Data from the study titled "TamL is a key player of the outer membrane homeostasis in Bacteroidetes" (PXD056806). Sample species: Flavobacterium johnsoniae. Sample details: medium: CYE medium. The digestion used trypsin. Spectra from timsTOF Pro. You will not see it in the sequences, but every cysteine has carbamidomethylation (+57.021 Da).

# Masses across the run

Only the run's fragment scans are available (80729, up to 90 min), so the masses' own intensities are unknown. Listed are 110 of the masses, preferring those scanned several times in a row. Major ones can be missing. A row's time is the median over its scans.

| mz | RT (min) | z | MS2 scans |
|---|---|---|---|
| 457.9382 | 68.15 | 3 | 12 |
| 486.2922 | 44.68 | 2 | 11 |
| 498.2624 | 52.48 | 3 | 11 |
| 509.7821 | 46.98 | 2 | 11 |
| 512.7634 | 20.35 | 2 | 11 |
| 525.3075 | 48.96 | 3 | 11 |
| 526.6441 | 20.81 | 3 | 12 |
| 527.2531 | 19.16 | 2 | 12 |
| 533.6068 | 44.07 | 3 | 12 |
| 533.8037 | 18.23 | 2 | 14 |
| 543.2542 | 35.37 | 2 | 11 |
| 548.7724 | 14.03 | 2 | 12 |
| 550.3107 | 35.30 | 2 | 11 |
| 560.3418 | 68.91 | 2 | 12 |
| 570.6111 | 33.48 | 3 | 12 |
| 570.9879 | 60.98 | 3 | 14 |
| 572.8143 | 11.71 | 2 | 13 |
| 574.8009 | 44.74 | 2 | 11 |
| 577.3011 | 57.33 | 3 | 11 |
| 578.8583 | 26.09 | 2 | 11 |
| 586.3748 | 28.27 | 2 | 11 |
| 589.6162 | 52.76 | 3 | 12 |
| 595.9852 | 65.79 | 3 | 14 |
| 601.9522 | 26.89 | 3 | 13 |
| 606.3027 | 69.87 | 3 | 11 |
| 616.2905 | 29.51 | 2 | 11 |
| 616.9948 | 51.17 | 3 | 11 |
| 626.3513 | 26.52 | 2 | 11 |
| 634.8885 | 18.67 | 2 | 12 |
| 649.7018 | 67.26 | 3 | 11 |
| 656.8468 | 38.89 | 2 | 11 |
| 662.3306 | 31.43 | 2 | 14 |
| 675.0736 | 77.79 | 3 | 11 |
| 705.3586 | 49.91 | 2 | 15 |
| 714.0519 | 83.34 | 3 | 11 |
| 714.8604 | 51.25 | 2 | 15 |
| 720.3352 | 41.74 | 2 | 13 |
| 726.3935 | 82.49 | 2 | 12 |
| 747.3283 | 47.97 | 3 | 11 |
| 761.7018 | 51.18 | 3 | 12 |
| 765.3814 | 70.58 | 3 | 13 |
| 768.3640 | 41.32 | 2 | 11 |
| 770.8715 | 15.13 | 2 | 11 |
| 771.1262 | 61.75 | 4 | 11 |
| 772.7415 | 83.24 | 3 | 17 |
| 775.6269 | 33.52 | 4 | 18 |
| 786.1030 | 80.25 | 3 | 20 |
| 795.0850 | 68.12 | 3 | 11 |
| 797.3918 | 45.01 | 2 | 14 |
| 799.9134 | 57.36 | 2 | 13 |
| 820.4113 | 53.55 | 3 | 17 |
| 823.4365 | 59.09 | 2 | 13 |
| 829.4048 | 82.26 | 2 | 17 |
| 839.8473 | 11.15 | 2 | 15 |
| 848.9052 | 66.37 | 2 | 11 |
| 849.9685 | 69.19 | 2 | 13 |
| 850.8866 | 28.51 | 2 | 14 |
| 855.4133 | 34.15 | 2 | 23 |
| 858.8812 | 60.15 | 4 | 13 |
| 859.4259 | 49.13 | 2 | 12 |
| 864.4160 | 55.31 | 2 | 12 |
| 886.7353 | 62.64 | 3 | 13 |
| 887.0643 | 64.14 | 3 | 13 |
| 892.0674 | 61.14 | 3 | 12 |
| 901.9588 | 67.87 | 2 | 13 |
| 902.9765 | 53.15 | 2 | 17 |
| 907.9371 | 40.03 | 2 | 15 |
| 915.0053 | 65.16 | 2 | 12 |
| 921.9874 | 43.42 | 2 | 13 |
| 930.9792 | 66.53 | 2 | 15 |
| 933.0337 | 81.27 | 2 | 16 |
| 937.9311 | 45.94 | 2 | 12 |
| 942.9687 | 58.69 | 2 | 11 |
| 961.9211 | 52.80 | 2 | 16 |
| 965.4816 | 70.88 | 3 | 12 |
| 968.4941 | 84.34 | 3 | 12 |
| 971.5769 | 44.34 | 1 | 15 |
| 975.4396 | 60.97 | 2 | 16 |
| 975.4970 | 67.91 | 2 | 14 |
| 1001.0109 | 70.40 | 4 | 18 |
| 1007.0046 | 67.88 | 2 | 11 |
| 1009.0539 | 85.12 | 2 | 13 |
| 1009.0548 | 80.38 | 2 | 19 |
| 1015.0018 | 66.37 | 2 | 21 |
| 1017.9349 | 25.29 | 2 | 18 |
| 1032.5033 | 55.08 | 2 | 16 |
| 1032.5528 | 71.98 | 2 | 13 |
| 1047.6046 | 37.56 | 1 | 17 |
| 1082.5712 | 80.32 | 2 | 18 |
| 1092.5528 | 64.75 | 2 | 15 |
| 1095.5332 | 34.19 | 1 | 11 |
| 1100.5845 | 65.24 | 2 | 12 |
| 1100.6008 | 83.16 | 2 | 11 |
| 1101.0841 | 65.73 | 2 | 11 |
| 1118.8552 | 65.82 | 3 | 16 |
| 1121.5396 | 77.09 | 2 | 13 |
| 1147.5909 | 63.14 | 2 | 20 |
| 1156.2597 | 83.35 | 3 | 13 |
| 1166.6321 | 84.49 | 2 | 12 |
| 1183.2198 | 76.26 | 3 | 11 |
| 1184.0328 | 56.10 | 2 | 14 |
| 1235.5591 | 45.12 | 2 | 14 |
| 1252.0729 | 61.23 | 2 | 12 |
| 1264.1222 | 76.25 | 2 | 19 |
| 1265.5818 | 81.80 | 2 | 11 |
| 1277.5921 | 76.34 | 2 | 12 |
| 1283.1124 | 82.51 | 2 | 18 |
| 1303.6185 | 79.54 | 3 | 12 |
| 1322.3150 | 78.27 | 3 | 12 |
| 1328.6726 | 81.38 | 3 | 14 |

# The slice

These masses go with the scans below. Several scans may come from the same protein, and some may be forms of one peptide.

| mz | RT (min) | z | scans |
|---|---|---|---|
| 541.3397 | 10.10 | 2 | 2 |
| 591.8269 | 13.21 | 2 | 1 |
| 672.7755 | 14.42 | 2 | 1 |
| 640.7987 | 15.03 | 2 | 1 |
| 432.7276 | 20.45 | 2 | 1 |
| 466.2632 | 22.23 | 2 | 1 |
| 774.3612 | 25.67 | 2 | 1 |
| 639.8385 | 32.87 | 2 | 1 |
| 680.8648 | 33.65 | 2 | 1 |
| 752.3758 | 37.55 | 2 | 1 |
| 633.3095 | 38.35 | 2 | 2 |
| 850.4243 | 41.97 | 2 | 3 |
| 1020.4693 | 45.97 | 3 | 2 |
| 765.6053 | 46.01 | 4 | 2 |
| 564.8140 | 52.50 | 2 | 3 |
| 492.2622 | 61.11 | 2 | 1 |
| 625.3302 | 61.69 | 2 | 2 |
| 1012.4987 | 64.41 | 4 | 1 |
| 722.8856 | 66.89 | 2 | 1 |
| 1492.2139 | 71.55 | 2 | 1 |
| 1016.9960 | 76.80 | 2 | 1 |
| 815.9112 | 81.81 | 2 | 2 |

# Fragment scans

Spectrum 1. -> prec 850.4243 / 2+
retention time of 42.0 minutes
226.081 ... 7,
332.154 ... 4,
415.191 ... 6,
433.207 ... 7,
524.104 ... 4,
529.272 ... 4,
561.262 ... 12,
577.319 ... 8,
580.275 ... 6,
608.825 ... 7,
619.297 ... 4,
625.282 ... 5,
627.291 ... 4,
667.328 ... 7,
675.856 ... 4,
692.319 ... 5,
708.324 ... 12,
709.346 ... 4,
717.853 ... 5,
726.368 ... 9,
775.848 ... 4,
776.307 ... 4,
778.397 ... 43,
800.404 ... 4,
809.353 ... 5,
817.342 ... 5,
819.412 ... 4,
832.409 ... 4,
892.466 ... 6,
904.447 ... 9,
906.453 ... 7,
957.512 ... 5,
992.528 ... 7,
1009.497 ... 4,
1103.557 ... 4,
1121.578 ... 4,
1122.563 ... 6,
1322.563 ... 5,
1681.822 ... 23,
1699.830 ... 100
Best match: TFTTQETLSNSETIK, confident, 99%
Assignments: 433.207 is b4-H2O | 561.262 is b5-H2O | 577.319 is y5 | 667.328 is y12-NH3++ | 708.324 is b6 | 717.853 is y13-NH3++ | 726.368 is y13++ | 778.397 is y7 | 904.447 is b8-H2O | 992.528 is y9 | 1009.497 is b9 | 1103.557 is y10-H2O | 1121.578 is y10 | 1322.563 is b12-NH3

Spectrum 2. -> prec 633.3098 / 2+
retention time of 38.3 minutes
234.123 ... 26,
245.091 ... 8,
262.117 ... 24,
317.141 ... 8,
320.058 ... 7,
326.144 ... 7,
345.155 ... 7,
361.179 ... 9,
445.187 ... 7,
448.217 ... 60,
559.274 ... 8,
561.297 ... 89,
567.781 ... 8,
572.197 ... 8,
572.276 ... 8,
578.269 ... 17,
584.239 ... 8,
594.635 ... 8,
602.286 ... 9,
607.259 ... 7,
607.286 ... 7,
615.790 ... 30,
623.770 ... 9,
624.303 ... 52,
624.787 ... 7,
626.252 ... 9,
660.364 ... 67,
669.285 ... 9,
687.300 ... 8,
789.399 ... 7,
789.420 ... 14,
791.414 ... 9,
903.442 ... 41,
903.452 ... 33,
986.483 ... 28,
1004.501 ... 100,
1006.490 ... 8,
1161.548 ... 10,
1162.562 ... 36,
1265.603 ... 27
Best match: NFTNEVISGER, confident, 99%
Assignments: 234.123 is a2 | 245.091 is b2-NH3 | 262.117 is b2 | 345.155 is b3-H2O | 361.179 is y3 | 448.217 is y4 | 561.297 is y5 | 567.781 is y10-NH3++ | 624.303 is precursor-H2O++ | 624.787 is precursor-NH3++ | 660.364 is y6 | 687.300 is b6-H2O | 789.420 is y7 | 903.452 is y8 | 986.483 is y9-H2O | 1004.501 is y9 | 1265.603 is precursor

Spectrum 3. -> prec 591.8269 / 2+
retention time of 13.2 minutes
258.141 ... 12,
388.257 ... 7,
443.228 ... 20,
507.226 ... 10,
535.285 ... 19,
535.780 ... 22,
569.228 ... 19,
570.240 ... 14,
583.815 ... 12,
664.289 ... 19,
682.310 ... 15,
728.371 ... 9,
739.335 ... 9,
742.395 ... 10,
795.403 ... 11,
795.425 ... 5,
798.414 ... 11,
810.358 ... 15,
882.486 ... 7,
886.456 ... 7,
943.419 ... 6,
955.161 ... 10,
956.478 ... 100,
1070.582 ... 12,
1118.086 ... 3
Best match: IIASAHSDLQK, confident, 99%
Assignments: 388.257 is y3 | 443.228 is y8++ | 535.285 is y10++ | 795.403 is b8 | 798.414 is y7 | 956.478 is y9

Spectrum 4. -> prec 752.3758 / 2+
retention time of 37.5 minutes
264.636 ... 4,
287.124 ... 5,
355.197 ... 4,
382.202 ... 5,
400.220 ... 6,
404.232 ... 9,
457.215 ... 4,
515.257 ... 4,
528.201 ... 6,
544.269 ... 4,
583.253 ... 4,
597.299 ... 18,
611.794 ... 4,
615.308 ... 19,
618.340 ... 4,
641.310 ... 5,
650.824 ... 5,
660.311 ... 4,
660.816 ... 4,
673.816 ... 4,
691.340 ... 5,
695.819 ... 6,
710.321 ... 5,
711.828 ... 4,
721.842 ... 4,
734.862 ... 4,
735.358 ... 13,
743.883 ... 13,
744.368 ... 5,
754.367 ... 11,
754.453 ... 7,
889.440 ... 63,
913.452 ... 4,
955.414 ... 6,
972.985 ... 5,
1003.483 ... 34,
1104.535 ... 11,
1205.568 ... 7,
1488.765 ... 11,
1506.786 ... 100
Best match: ALNTTNPTGTEAWK, confident, 99%
Assignments: 382.202 is b4-H2O | 400.220 is b4 | 404.232 is y3 | 515.257 is y4-H2O | 597.299 is b6-H2O | 615.308 is b6 | 660.311 is y12++ | 660.816 is y12++ iso1 | 691.340 is y6 | 889.440 is y8 | 1003.483 is y9 | 1104.535 is y10 | 1205.568 is y11

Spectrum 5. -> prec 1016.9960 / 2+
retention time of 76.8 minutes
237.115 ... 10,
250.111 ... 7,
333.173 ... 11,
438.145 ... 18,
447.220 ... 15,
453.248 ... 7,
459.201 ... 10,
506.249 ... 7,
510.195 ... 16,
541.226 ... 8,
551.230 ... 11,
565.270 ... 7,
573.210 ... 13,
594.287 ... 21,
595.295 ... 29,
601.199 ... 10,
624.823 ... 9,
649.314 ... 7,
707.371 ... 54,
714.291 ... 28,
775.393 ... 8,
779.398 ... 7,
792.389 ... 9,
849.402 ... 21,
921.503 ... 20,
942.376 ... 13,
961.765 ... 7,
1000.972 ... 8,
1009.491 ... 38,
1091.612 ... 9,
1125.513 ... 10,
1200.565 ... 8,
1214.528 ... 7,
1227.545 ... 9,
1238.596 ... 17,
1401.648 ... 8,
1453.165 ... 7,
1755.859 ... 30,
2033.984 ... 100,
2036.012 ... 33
Best match: NYCYLNNGLTIIFNGEK, confident, 99%
Assignments: 333.173 is y3 | 438.145 is b3 | 447.220 is y4 | 551.230 is internal CYLN | 573.210 is a4 | 594.287 is y5 | 601.199 is b4 | 707.371 is y6 | 714.291 is b5 | 921.503 is y8 | 942.376 is b7 | 1091.612 is y10 | 1755.859 is y15

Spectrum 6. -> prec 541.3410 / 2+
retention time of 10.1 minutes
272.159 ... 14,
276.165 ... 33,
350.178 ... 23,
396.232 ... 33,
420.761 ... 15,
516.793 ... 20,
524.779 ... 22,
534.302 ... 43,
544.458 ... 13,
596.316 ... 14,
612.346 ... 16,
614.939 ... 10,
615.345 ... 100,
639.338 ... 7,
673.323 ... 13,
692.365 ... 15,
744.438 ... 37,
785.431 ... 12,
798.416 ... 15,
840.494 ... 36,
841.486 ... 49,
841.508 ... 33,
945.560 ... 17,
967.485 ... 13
Best match: LKPKPEITR, fairly confident, 90%
Assignments: 276.165 is y2 | 615.345 is y5 | 840.494 is y7

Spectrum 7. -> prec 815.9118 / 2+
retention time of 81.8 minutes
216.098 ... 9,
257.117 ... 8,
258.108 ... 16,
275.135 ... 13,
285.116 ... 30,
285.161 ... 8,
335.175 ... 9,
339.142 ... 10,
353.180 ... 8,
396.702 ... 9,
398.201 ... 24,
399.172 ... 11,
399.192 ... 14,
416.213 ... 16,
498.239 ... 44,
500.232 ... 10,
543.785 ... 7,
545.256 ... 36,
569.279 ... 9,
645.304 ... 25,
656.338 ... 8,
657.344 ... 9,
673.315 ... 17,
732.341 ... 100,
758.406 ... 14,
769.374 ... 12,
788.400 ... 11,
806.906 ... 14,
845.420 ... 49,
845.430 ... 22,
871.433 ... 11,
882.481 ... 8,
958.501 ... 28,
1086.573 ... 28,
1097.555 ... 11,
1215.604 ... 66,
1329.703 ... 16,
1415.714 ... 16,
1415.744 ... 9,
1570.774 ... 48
Best match: NTSIEQLLSFYMGK, confident, 99%
Assignments: 216.098 is b2 | 258.108 is internal EQ | 275.135 is a3 | 285.116 is b3-H2O | 335.175 is y3 | 398.201 is b4-H2O | 399.192 is b4-NH3 | 416.213 is b4 | 498.239 is y4 | 543.785 is y9++ | 545.256 is b5 | 645.304 is y5 | 656.338 is y11-NH3++ | 673.315 is b6 | 732.341 is y6 | 769.374 is b7-NH3 | 806.906 is precursor-H2O++ | 845.420 is y7 | 958.501 is y8 | 1086.573 is y9 | 1215.604 is y10 | 1415.714 is y12

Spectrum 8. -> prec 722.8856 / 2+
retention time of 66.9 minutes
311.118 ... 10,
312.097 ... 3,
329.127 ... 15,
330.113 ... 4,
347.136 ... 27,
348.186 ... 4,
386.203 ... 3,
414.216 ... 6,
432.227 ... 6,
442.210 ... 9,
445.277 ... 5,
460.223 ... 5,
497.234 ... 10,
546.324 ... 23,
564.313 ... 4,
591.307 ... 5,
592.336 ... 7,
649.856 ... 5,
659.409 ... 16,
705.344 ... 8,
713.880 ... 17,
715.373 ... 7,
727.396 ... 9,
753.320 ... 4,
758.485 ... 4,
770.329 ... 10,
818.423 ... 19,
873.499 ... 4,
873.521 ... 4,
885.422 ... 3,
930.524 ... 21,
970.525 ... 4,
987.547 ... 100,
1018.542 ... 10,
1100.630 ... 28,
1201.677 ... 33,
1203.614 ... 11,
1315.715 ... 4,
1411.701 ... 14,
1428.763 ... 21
Best match: QLANSILDEINSK, fairly confident, 90%
Assignments: 348.186 is y3 | 497.234 is b5-NH3 | 649.856 is y12-H2O++ | 705.344 is y6 | 713.880 is precursor-H2O++ | 818.423 is y7 | 1018.542 is y9 | 1203.614 is y11
Looks chimeric with: MNTIGGDVLTAINK, charge 2, m/z 723.88; its peaks: 347.136 is b3 | 445.277 is y4 | 460.223 is b4 | 546.324 is y5 | 659.409 is y6 | 873.499 is y8 | 930.524 is y9 | 987.547 is y10 | 1100.630 is y11 | 1201.677 is y12 | 1315.715 is y13

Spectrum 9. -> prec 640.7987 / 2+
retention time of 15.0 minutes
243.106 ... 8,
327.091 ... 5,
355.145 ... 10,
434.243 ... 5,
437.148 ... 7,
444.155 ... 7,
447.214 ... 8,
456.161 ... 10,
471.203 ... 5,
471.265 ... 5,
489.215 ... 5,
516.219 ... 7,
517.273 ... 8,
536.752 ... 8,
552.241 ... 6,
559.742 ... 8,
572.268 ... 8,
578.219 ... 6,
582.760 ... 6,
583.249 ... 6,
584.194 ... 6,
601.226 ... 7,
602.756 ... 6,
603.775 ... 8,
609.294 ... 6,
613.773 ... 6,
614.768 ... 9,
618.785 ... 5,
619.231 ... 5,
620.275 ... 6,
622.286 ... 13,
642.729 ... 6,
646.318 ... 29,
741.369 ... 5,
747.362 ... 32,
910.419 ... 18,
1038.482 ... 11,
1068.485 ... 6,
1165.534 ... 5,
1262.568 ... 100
Best match: QNQYTEDNIR, confident, 99%
Assignments: 243.106 is b2 | 516.219 is b4-H2O | 517.273 is y4 | 646.318 is y5 | 747.362 is y6 | 910.419 is y7 | 1038.482 is y8

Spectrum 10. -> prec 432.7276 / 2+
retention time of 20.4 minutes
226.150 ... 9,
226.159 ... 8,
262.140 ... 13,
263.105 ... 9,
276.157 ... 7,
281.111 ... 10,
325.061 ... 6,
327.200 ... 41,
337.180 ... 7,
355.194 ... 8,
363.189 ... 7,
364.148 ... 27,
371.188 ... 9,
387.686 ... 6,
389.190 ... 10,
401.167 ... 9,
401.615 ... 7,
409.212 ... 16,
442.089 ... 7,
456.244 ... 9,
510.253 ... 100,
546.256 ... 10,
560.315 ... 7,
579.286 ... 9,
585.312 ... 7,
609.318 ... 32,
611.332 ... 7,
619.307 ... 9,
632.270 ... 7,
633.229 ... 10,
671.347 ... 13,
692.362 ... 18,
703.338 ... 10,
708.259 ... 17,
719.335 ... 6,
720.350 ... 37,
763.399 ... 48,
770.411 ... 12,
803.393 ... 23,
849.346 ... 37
Best match: TAT(-h2o)VTFDK, fairly confident, 90%
Assignments: 262.140 is y2 | 327.200 is a4 | 355.194 is b4 | 364.148 is internal TFD | 409.212 is y3 | 456.244 is b5 | 510.253 is y4 | 585.312 is b6-H2O | 609.318 is y5 | 692.362 is y6 | 763.399 is y7

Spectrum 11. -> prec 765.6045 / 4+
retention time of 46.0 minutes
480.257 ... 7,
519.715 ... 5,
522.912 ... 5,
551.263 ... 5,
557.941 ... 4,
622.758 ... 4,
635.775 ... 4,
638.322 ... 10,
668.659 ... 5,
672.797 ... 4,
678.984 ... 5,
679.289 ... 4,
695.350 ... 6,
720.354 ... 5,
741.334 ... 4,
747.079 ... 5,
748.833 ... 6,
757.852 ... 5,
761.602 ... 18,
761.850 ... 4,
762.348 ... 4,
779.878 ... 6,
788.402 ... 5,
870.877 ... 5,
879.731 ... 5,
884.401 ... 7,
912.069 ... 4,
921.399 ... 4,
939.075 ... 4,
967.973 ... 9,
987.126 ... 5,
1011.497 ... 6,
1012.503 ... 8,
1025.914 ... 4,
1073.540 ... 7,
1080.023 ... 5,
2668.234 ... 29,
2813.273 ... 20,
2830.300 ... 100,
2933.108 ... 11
Best match: TQYSEEYHSFVNGQNTTQGGTHLAAYR, fairly confident, 90%
Assignments: 480.257 is y4 | 519.715 is b8++ | 638.322 is y12++ | 695.350 is y13++ | 720.354 is y20+++ | 884.401 is b24+++ | 967.973 is y18++ | 1011.497 is y19++ | 1073.540 is y10 | 1080.023 is y20++ | 2813.273 is y25-NH3 | 2830.300 is y25

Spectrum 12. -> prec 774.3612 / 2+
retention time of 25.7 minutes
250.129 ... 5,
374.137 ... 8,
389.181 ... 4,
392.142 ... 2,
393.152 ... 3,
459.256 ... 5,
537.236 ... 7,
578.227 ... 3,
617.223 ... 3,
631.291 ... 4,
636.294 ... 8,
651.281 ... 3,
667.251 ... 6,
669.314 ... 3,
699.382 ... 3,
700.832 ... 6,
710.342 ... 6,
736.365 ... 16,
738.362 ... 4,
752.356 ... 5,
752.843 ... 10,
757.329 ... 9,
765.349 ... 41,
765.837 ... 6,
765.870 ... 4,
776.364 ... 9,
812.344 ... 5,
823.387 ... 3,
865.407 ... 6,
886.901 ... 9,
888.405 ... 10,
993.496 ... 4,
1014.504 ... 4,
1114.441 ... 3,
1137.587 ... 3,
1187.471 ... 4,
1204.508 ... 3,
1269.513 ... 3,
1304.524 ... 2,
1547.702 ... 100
Best match: EFDYKENYNTPK, fairly confident, 90%
Assignments: 374.137 is b3-H2O | 392.142 is b3 | 459.256 is y4 | 636.294 is y10++ | 700.832 is y11-H2O++ | 736.365 is y6 | 765.349 is precursor-H2O++ | 765.837 is precursor-NH3++ | 812.344 is b6 | 865.407 is y7 | 993.496 is y8 | 1304.524 is b10 | 1547.702 is precursor

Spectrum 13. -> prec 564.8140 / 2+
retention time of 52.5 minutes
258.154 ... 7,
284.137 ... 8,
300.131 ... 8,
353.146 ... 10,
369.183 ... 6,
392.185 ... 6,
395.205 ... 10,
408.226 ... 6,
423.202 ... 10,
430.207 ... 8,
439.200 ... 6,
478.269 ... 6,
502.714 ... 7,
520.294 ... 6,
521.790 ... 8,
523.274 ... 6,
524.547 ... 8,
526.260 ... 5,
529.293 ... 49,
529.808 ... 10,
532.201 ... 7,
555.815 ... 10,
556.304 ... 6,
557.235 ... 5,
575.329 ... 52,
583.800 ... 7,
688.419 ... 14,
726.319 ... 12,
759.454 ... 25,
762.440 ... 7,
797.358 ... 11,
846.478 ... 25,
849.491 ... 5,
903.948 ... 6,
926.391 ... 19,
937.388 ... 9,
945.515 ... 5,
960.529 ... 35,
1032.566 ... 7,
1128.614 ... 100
Best match: APNSALVAVMR, confident, 99%
Assignments: 353.146 is b4-NH3 | 423.202 is b5-H2O | 520.294 is y10-H2O++ | 529.293 is y10++ | 555.815 is precursor-H2O++ | 556.304 is precursor-NH3++ | 575.329 is y5 | 688.419 is y6 | 759.454 is y7 | 846.478 is y8 | 960.529 is y9 | 1128.614 is precursor

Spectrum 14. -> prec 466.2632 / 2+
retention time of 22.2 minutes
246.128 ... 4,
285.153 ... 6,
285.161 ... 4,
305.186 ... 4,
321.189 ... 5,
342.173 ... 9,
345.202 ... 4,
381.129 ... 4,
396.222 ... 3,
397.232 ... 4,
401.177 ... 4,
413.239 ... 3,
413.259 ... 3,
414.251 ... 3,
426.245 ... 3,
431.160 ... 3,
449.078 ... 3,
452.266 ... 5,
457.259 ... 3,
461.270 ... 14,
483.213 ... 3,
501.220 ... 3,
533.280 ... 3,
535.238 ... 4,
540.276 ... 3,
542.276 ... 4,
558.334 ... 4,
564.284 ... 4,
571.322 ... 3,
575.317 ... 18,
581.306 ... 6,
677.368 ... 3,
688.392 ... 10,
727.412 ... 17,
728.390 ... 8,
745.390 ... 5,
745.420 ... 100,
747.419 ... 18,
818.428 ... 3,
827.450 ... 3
Best match: SVGLNGVGTK, confident, 99%
Assignments: 305.186 is y3 | 457.259 is precursor-H2O++ | 461.270 is y5 | 575.317 is y6 | 688.392 is y7 | 727.412 is y8-H2O | 728.390 is y8-NH3 | 745.420 is y8 | 827.450 is y9-NH3

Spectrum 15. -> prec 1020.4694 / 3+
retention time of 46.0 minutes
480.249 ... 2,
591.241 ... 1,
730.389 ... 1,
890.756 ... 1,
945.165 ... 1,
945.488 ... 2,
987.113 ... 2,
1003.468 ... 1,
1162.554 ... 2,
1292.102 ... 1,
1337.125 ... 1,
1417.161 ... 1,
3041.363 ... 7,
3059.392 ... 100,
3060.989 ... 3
Best match: TQYSEEYHSFVNGQNTTQGGTHLAAYR, tentative, 60%; or anything else, tentative, 40%
Assignments: 480.249 is y4 | 591.241 is b5-H2O | 730.389 is y6 | 945.488 is y9 | 3059.392 is precursor

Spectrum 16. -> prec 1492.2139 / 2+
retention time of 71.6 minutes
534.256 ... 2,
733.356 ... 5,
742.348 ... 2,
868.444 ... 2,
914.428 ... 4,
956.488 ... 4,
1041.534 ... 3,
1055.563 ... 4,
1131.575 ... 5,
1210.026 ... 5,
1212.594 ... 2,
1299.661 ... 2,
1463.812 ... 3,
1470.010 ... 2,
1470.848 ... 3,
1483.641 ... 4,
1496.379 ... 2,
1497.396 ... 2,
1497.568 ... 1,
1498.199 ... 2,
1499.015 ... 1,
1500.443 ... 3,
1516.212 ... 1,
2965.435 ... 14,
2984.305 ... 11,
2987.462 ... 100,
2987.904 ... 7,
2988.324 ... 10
Best match: no confident match

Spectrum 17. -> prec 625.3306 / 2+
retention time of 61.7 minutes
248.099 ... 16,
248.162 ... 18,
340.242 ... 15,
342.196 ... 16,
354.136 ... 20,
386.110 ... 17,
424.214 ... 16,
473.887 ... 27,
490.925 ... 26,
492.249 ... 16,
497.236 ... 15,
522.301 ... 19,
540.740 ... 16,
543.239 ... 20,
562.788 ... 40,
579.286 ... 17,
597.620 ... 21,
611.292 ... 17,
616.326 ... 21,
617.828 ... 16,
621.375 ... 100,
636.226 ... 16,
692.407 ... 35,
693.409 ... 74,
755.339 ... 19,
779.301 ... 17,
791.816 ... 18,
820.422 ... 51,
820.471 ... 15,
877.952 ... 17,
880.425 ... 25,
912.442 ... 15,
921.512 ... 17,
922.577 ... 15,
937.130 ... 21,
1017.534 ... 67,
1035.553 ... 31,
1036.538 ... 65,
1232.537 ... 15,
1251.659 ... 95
Best match: DVNTQAVFSLR, confident, 99%
Assignments: 522.301 is y4 | 616.326 is precursor-H2O++ | 621.375 is y5 | 692.407 is y6 | 820.471 is y7 | 921.512 is y8 | 1017.534 is y9-H2O | 1035.553 is y9

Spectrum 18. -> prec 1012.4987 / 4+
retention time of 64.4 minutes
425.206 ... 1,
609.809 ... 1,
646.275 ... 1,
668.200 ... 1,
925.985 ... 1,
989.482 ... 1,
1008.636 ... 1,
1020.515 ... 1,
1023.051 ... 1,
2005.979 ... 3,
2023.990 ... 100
Best match: FPDWPILYLNYSIADKSLLTAGLEFCLDCQNKNK, tentative, 60%; or anything else, tentative, 40%
Assignments: 2005.979 is b17-H2O | 2023.990 is b17

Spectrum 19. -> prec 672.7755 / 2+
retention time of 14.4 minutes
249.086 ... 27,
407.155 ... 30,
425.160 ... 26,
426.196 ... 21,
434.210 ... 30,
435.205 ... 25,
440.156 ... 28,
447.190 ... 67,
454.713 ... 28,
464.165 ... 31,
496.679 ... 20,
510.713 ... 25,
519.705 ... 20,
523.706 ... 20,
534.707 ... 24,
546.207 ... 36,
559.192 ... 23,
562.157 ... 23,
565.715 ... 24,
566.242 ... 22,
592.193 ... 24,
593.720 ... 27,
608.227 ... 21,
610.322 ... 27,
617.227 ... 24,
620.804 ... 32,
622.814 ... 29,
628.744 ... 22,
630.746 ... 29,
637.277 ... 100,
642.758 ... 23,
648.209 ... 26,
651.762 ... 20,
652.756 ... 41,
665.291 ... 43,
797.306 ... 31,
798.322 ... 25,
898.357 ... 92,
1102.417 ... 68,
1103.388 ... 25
Best match: IEGM(ox)TCAMGCAK, confident, 99%
Assignments: 435.205 is y4 | 447.190 is b4 | 464.165 is internal TCAM | 566.242 is y5 | 637.277 is y6 | 797.306 is y7 | 898.357 is y8 | 1102.417 is y10

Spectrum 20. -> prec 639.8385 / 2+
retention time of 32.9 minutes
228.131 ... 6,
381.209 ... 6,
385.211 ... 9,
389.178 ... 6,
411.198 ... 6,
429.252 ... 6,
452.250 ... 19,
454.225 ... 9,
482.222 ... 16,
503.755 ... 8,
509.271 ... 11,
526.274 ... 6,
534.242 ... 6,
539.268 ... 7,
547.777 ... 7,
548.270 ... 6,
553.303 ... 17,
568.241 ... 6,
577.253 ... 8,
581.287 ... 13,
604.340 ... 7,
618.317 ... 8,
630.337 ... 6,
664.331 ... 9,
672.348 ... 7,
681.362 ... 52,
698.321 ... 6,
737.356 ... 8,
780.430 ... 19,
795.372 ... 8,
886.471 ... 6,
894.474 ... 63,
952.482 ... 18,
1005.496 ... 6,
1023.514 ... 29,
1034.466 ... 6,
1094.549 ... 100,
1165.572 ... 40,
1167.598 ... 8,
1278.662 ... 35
Best match: IAAENVQTASFK, confident, 99%
Assignments: 381.209 is y3 | 385.211 is b4 | 452.250 is y4 | 482.222 is b5-NH3 | 503.755 is y9-NH3++ | 539.268 is y10-NH3++ | 547.777 is y10++ | 553.303 is y5 | 581.287 is b6-NH3 | 664.331 is y6-NH3 | 681.362 is y6 | 780.430 is y7 | 894.474 is y8 | 1005.496 is y9-H2O | 1023.514 is y9 | 1094.549 is y10 | 1165.572 is y11

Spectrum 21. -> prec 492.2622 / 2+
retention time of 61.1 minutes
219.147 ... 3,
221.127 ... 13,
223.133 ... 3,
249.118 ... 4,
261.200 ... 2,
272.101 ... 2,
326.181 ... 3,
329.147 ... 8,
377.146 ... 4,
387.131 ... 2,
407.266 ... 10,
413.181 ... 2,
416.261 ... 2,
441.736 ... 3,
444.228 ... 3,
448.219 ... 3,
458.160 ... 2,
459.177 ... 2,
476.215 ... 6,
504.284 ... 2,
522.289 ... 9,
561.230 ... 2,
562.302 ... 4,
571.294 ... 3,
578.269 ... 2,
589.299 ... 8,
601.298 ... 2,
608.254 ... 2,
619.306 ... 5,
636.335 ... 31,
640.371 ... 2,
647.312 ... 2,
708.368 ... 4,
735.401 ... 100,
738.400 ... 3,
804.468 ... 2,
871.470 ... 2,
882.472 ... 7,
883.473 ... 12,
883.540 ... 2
Best match: TFVNDFIK, confident, 99%
Assignments: 221.127 is a2 | 329.147 is internal VND | 377.146 is internal NDF | 407.266 is y3 | 441.736 is y7++ | 444.228 is b4-H2O | 476.215 is internal FVND | 504.284 is y4-H2O | 522.289 is y4 | 619.306 is y5-NH3 | 636.335 is y5 | 735.401 is y6 | 882.472 is y7

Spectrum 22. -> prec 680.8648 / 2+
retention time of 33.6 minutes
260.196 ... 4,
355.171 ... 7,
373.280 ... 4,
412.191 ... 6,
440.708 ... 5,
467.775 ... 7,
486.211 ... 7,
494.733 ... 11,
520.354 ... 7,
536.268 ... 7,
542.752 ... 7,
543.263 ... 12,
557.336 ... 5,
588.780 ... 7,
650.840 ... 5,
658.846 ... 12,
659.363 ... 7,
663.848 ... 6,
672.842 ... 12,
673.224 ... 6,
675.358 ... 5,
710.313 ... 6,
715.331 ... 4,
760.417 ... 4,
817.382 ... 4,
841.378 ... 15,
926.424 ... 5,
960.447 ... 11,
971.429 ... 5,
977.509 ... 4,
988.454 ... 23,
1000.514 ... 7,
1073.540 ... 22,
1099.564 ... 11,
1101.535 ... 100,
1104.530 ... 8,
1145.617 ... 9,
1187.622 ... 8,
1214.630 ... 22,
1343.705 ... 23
Best match: NTPDRQEFIIK, confident, 99%
Assignments: 260.196 is y2 | 373.280 is y3 | 412.191 is b7-H2O++ | 486.211 is b8-NH3++ | 494.733 is b8++ | 520.354 is y4 | 542.752 is b9-NH3++ | 760.417 is y6-NH3 | 841.378 is b7 | 971.429 is b8-NH3 | 988.454 is b8 | 1073.540 is a9 | 1101.535 is b9 | 1145.617 is y9 | 1214.630 is b10

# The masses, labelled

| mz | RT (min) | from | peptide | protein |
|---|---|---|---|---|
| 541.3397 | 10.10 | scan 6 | LKPKPEITR | DNA topoisomerase (ATP-hydrolyzing) (A0A1M5P320) |
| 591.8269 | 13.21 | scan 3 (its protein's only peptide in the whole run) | IIASAHSDLQK | DUF6377 domain-containing protein (A0A1M5W9A4) (rests on one peptide) |
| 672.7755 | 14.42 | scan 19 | IEGM(ox)TCAMGCAK | fjo10 |
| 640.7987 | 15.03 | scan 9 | QNQYTEDNIR | DNA topoisomerase (ATP-hydrolyzing) (A0A1M5P320) |
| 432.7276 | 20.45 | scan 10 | TAT(-h2o)VTFDK | fjo10 |
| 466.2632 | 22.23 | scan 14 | SVGLNGVGTK | DNA topoisomerase (ATP-hydrolyzing) (A0A1M5P320) |
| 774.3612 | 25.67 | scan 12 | EFDYKENYNTPK | Uncharacterized protein (A5FJP8) |
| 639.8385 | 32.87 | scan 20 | IAAENVQTASFK | fjo10 |
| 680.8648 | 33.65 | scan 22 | NTPDRQEFIIK | DNA topoisomerase (ATP-hydrolyzing) (A0A1M5P320) |
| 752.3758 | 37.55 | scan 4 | ALNTTNPTGTEAWK | pgi |
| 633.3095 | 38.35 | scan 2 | NFTNEVISGER | pgi |
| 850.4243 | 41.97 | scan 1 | TFTTQETLSNSETIK | pgi |
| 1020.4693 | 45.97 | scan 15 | TQYSEEYHSFVNGQNTTQGGTHLAAYR (uncertain) | DNA topoisomerase (ATP-hydrolyzing) (A0A1M5P320), if the peptide is right |
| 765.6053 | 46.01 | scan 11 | TQYSEEYHSFVNGQNTTQGGTHLAAYR | DNA topoisomerase (ATP-hydrolyzing) (A0A1M5P320) |
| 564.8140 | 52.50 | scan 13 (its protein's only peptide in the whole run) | APNSALVAVMR | Predicted dehydrogenase (A0A1M5H0A1) (rests on one peptide) |
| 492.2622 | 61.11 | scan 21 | TFVNDFIK | DNA topoisomerase (ATP-hydrolyzing) (A0A1M5P320) |
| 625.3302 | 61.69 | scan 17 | DVNTQAVFSLR | DNA topoisomerase (ATP-hydrolyzing) (A0A1M5P320) |
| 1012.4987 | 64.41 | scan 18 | FPDWPILYLNYSIADKSLLTAGLEFCLDCQNKNK (uncertain) | Uncharacterized protein (A5FJP8), if the peptide is right |
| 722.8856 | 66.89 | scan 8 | QLANSILDEINSK | pgi |
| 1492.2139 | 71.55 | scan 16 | unassigned | - |
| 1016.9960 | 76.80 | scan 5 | NYCYLNNGLTIIFNGEK | DNA topoisomerase (ATP-hydrolyzing) (A0A1M5P320) |
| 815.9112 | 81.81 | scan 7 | NTSIEQLLSFYMGK | DNA topoisomerase (ATP-hydrolyzing) (A0A1M5P320) |

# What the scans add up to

- Scans 1, 2, 4 and 8: 4 peptides of Glucose-6-phosphate isomerase (pgi, A5FLZ7). These scans cover residues 2-15, 130-140, 210-224 and 515-527 of its 547 residues.
- Scans 5, 6, 7, 9, 11, 14, 17, 21 and 22: 9 peptides of DNA topoisomerase (ATP-hydrolyzing) (SAMN05444388_105218, A0A1M5P320). These scans cover residues 4-13, 109-118, 189-205, 246-272, 335-342, 431-441, 548-556 and 586-610 of its 622 residues. Scan 15 may belong here too.
- Scans 10, 19 and 20: 3 peptides of Fjo10 (fjo10, Q9EZL5). These scans cover residues 44-67 and 90-97 of its 125 residues.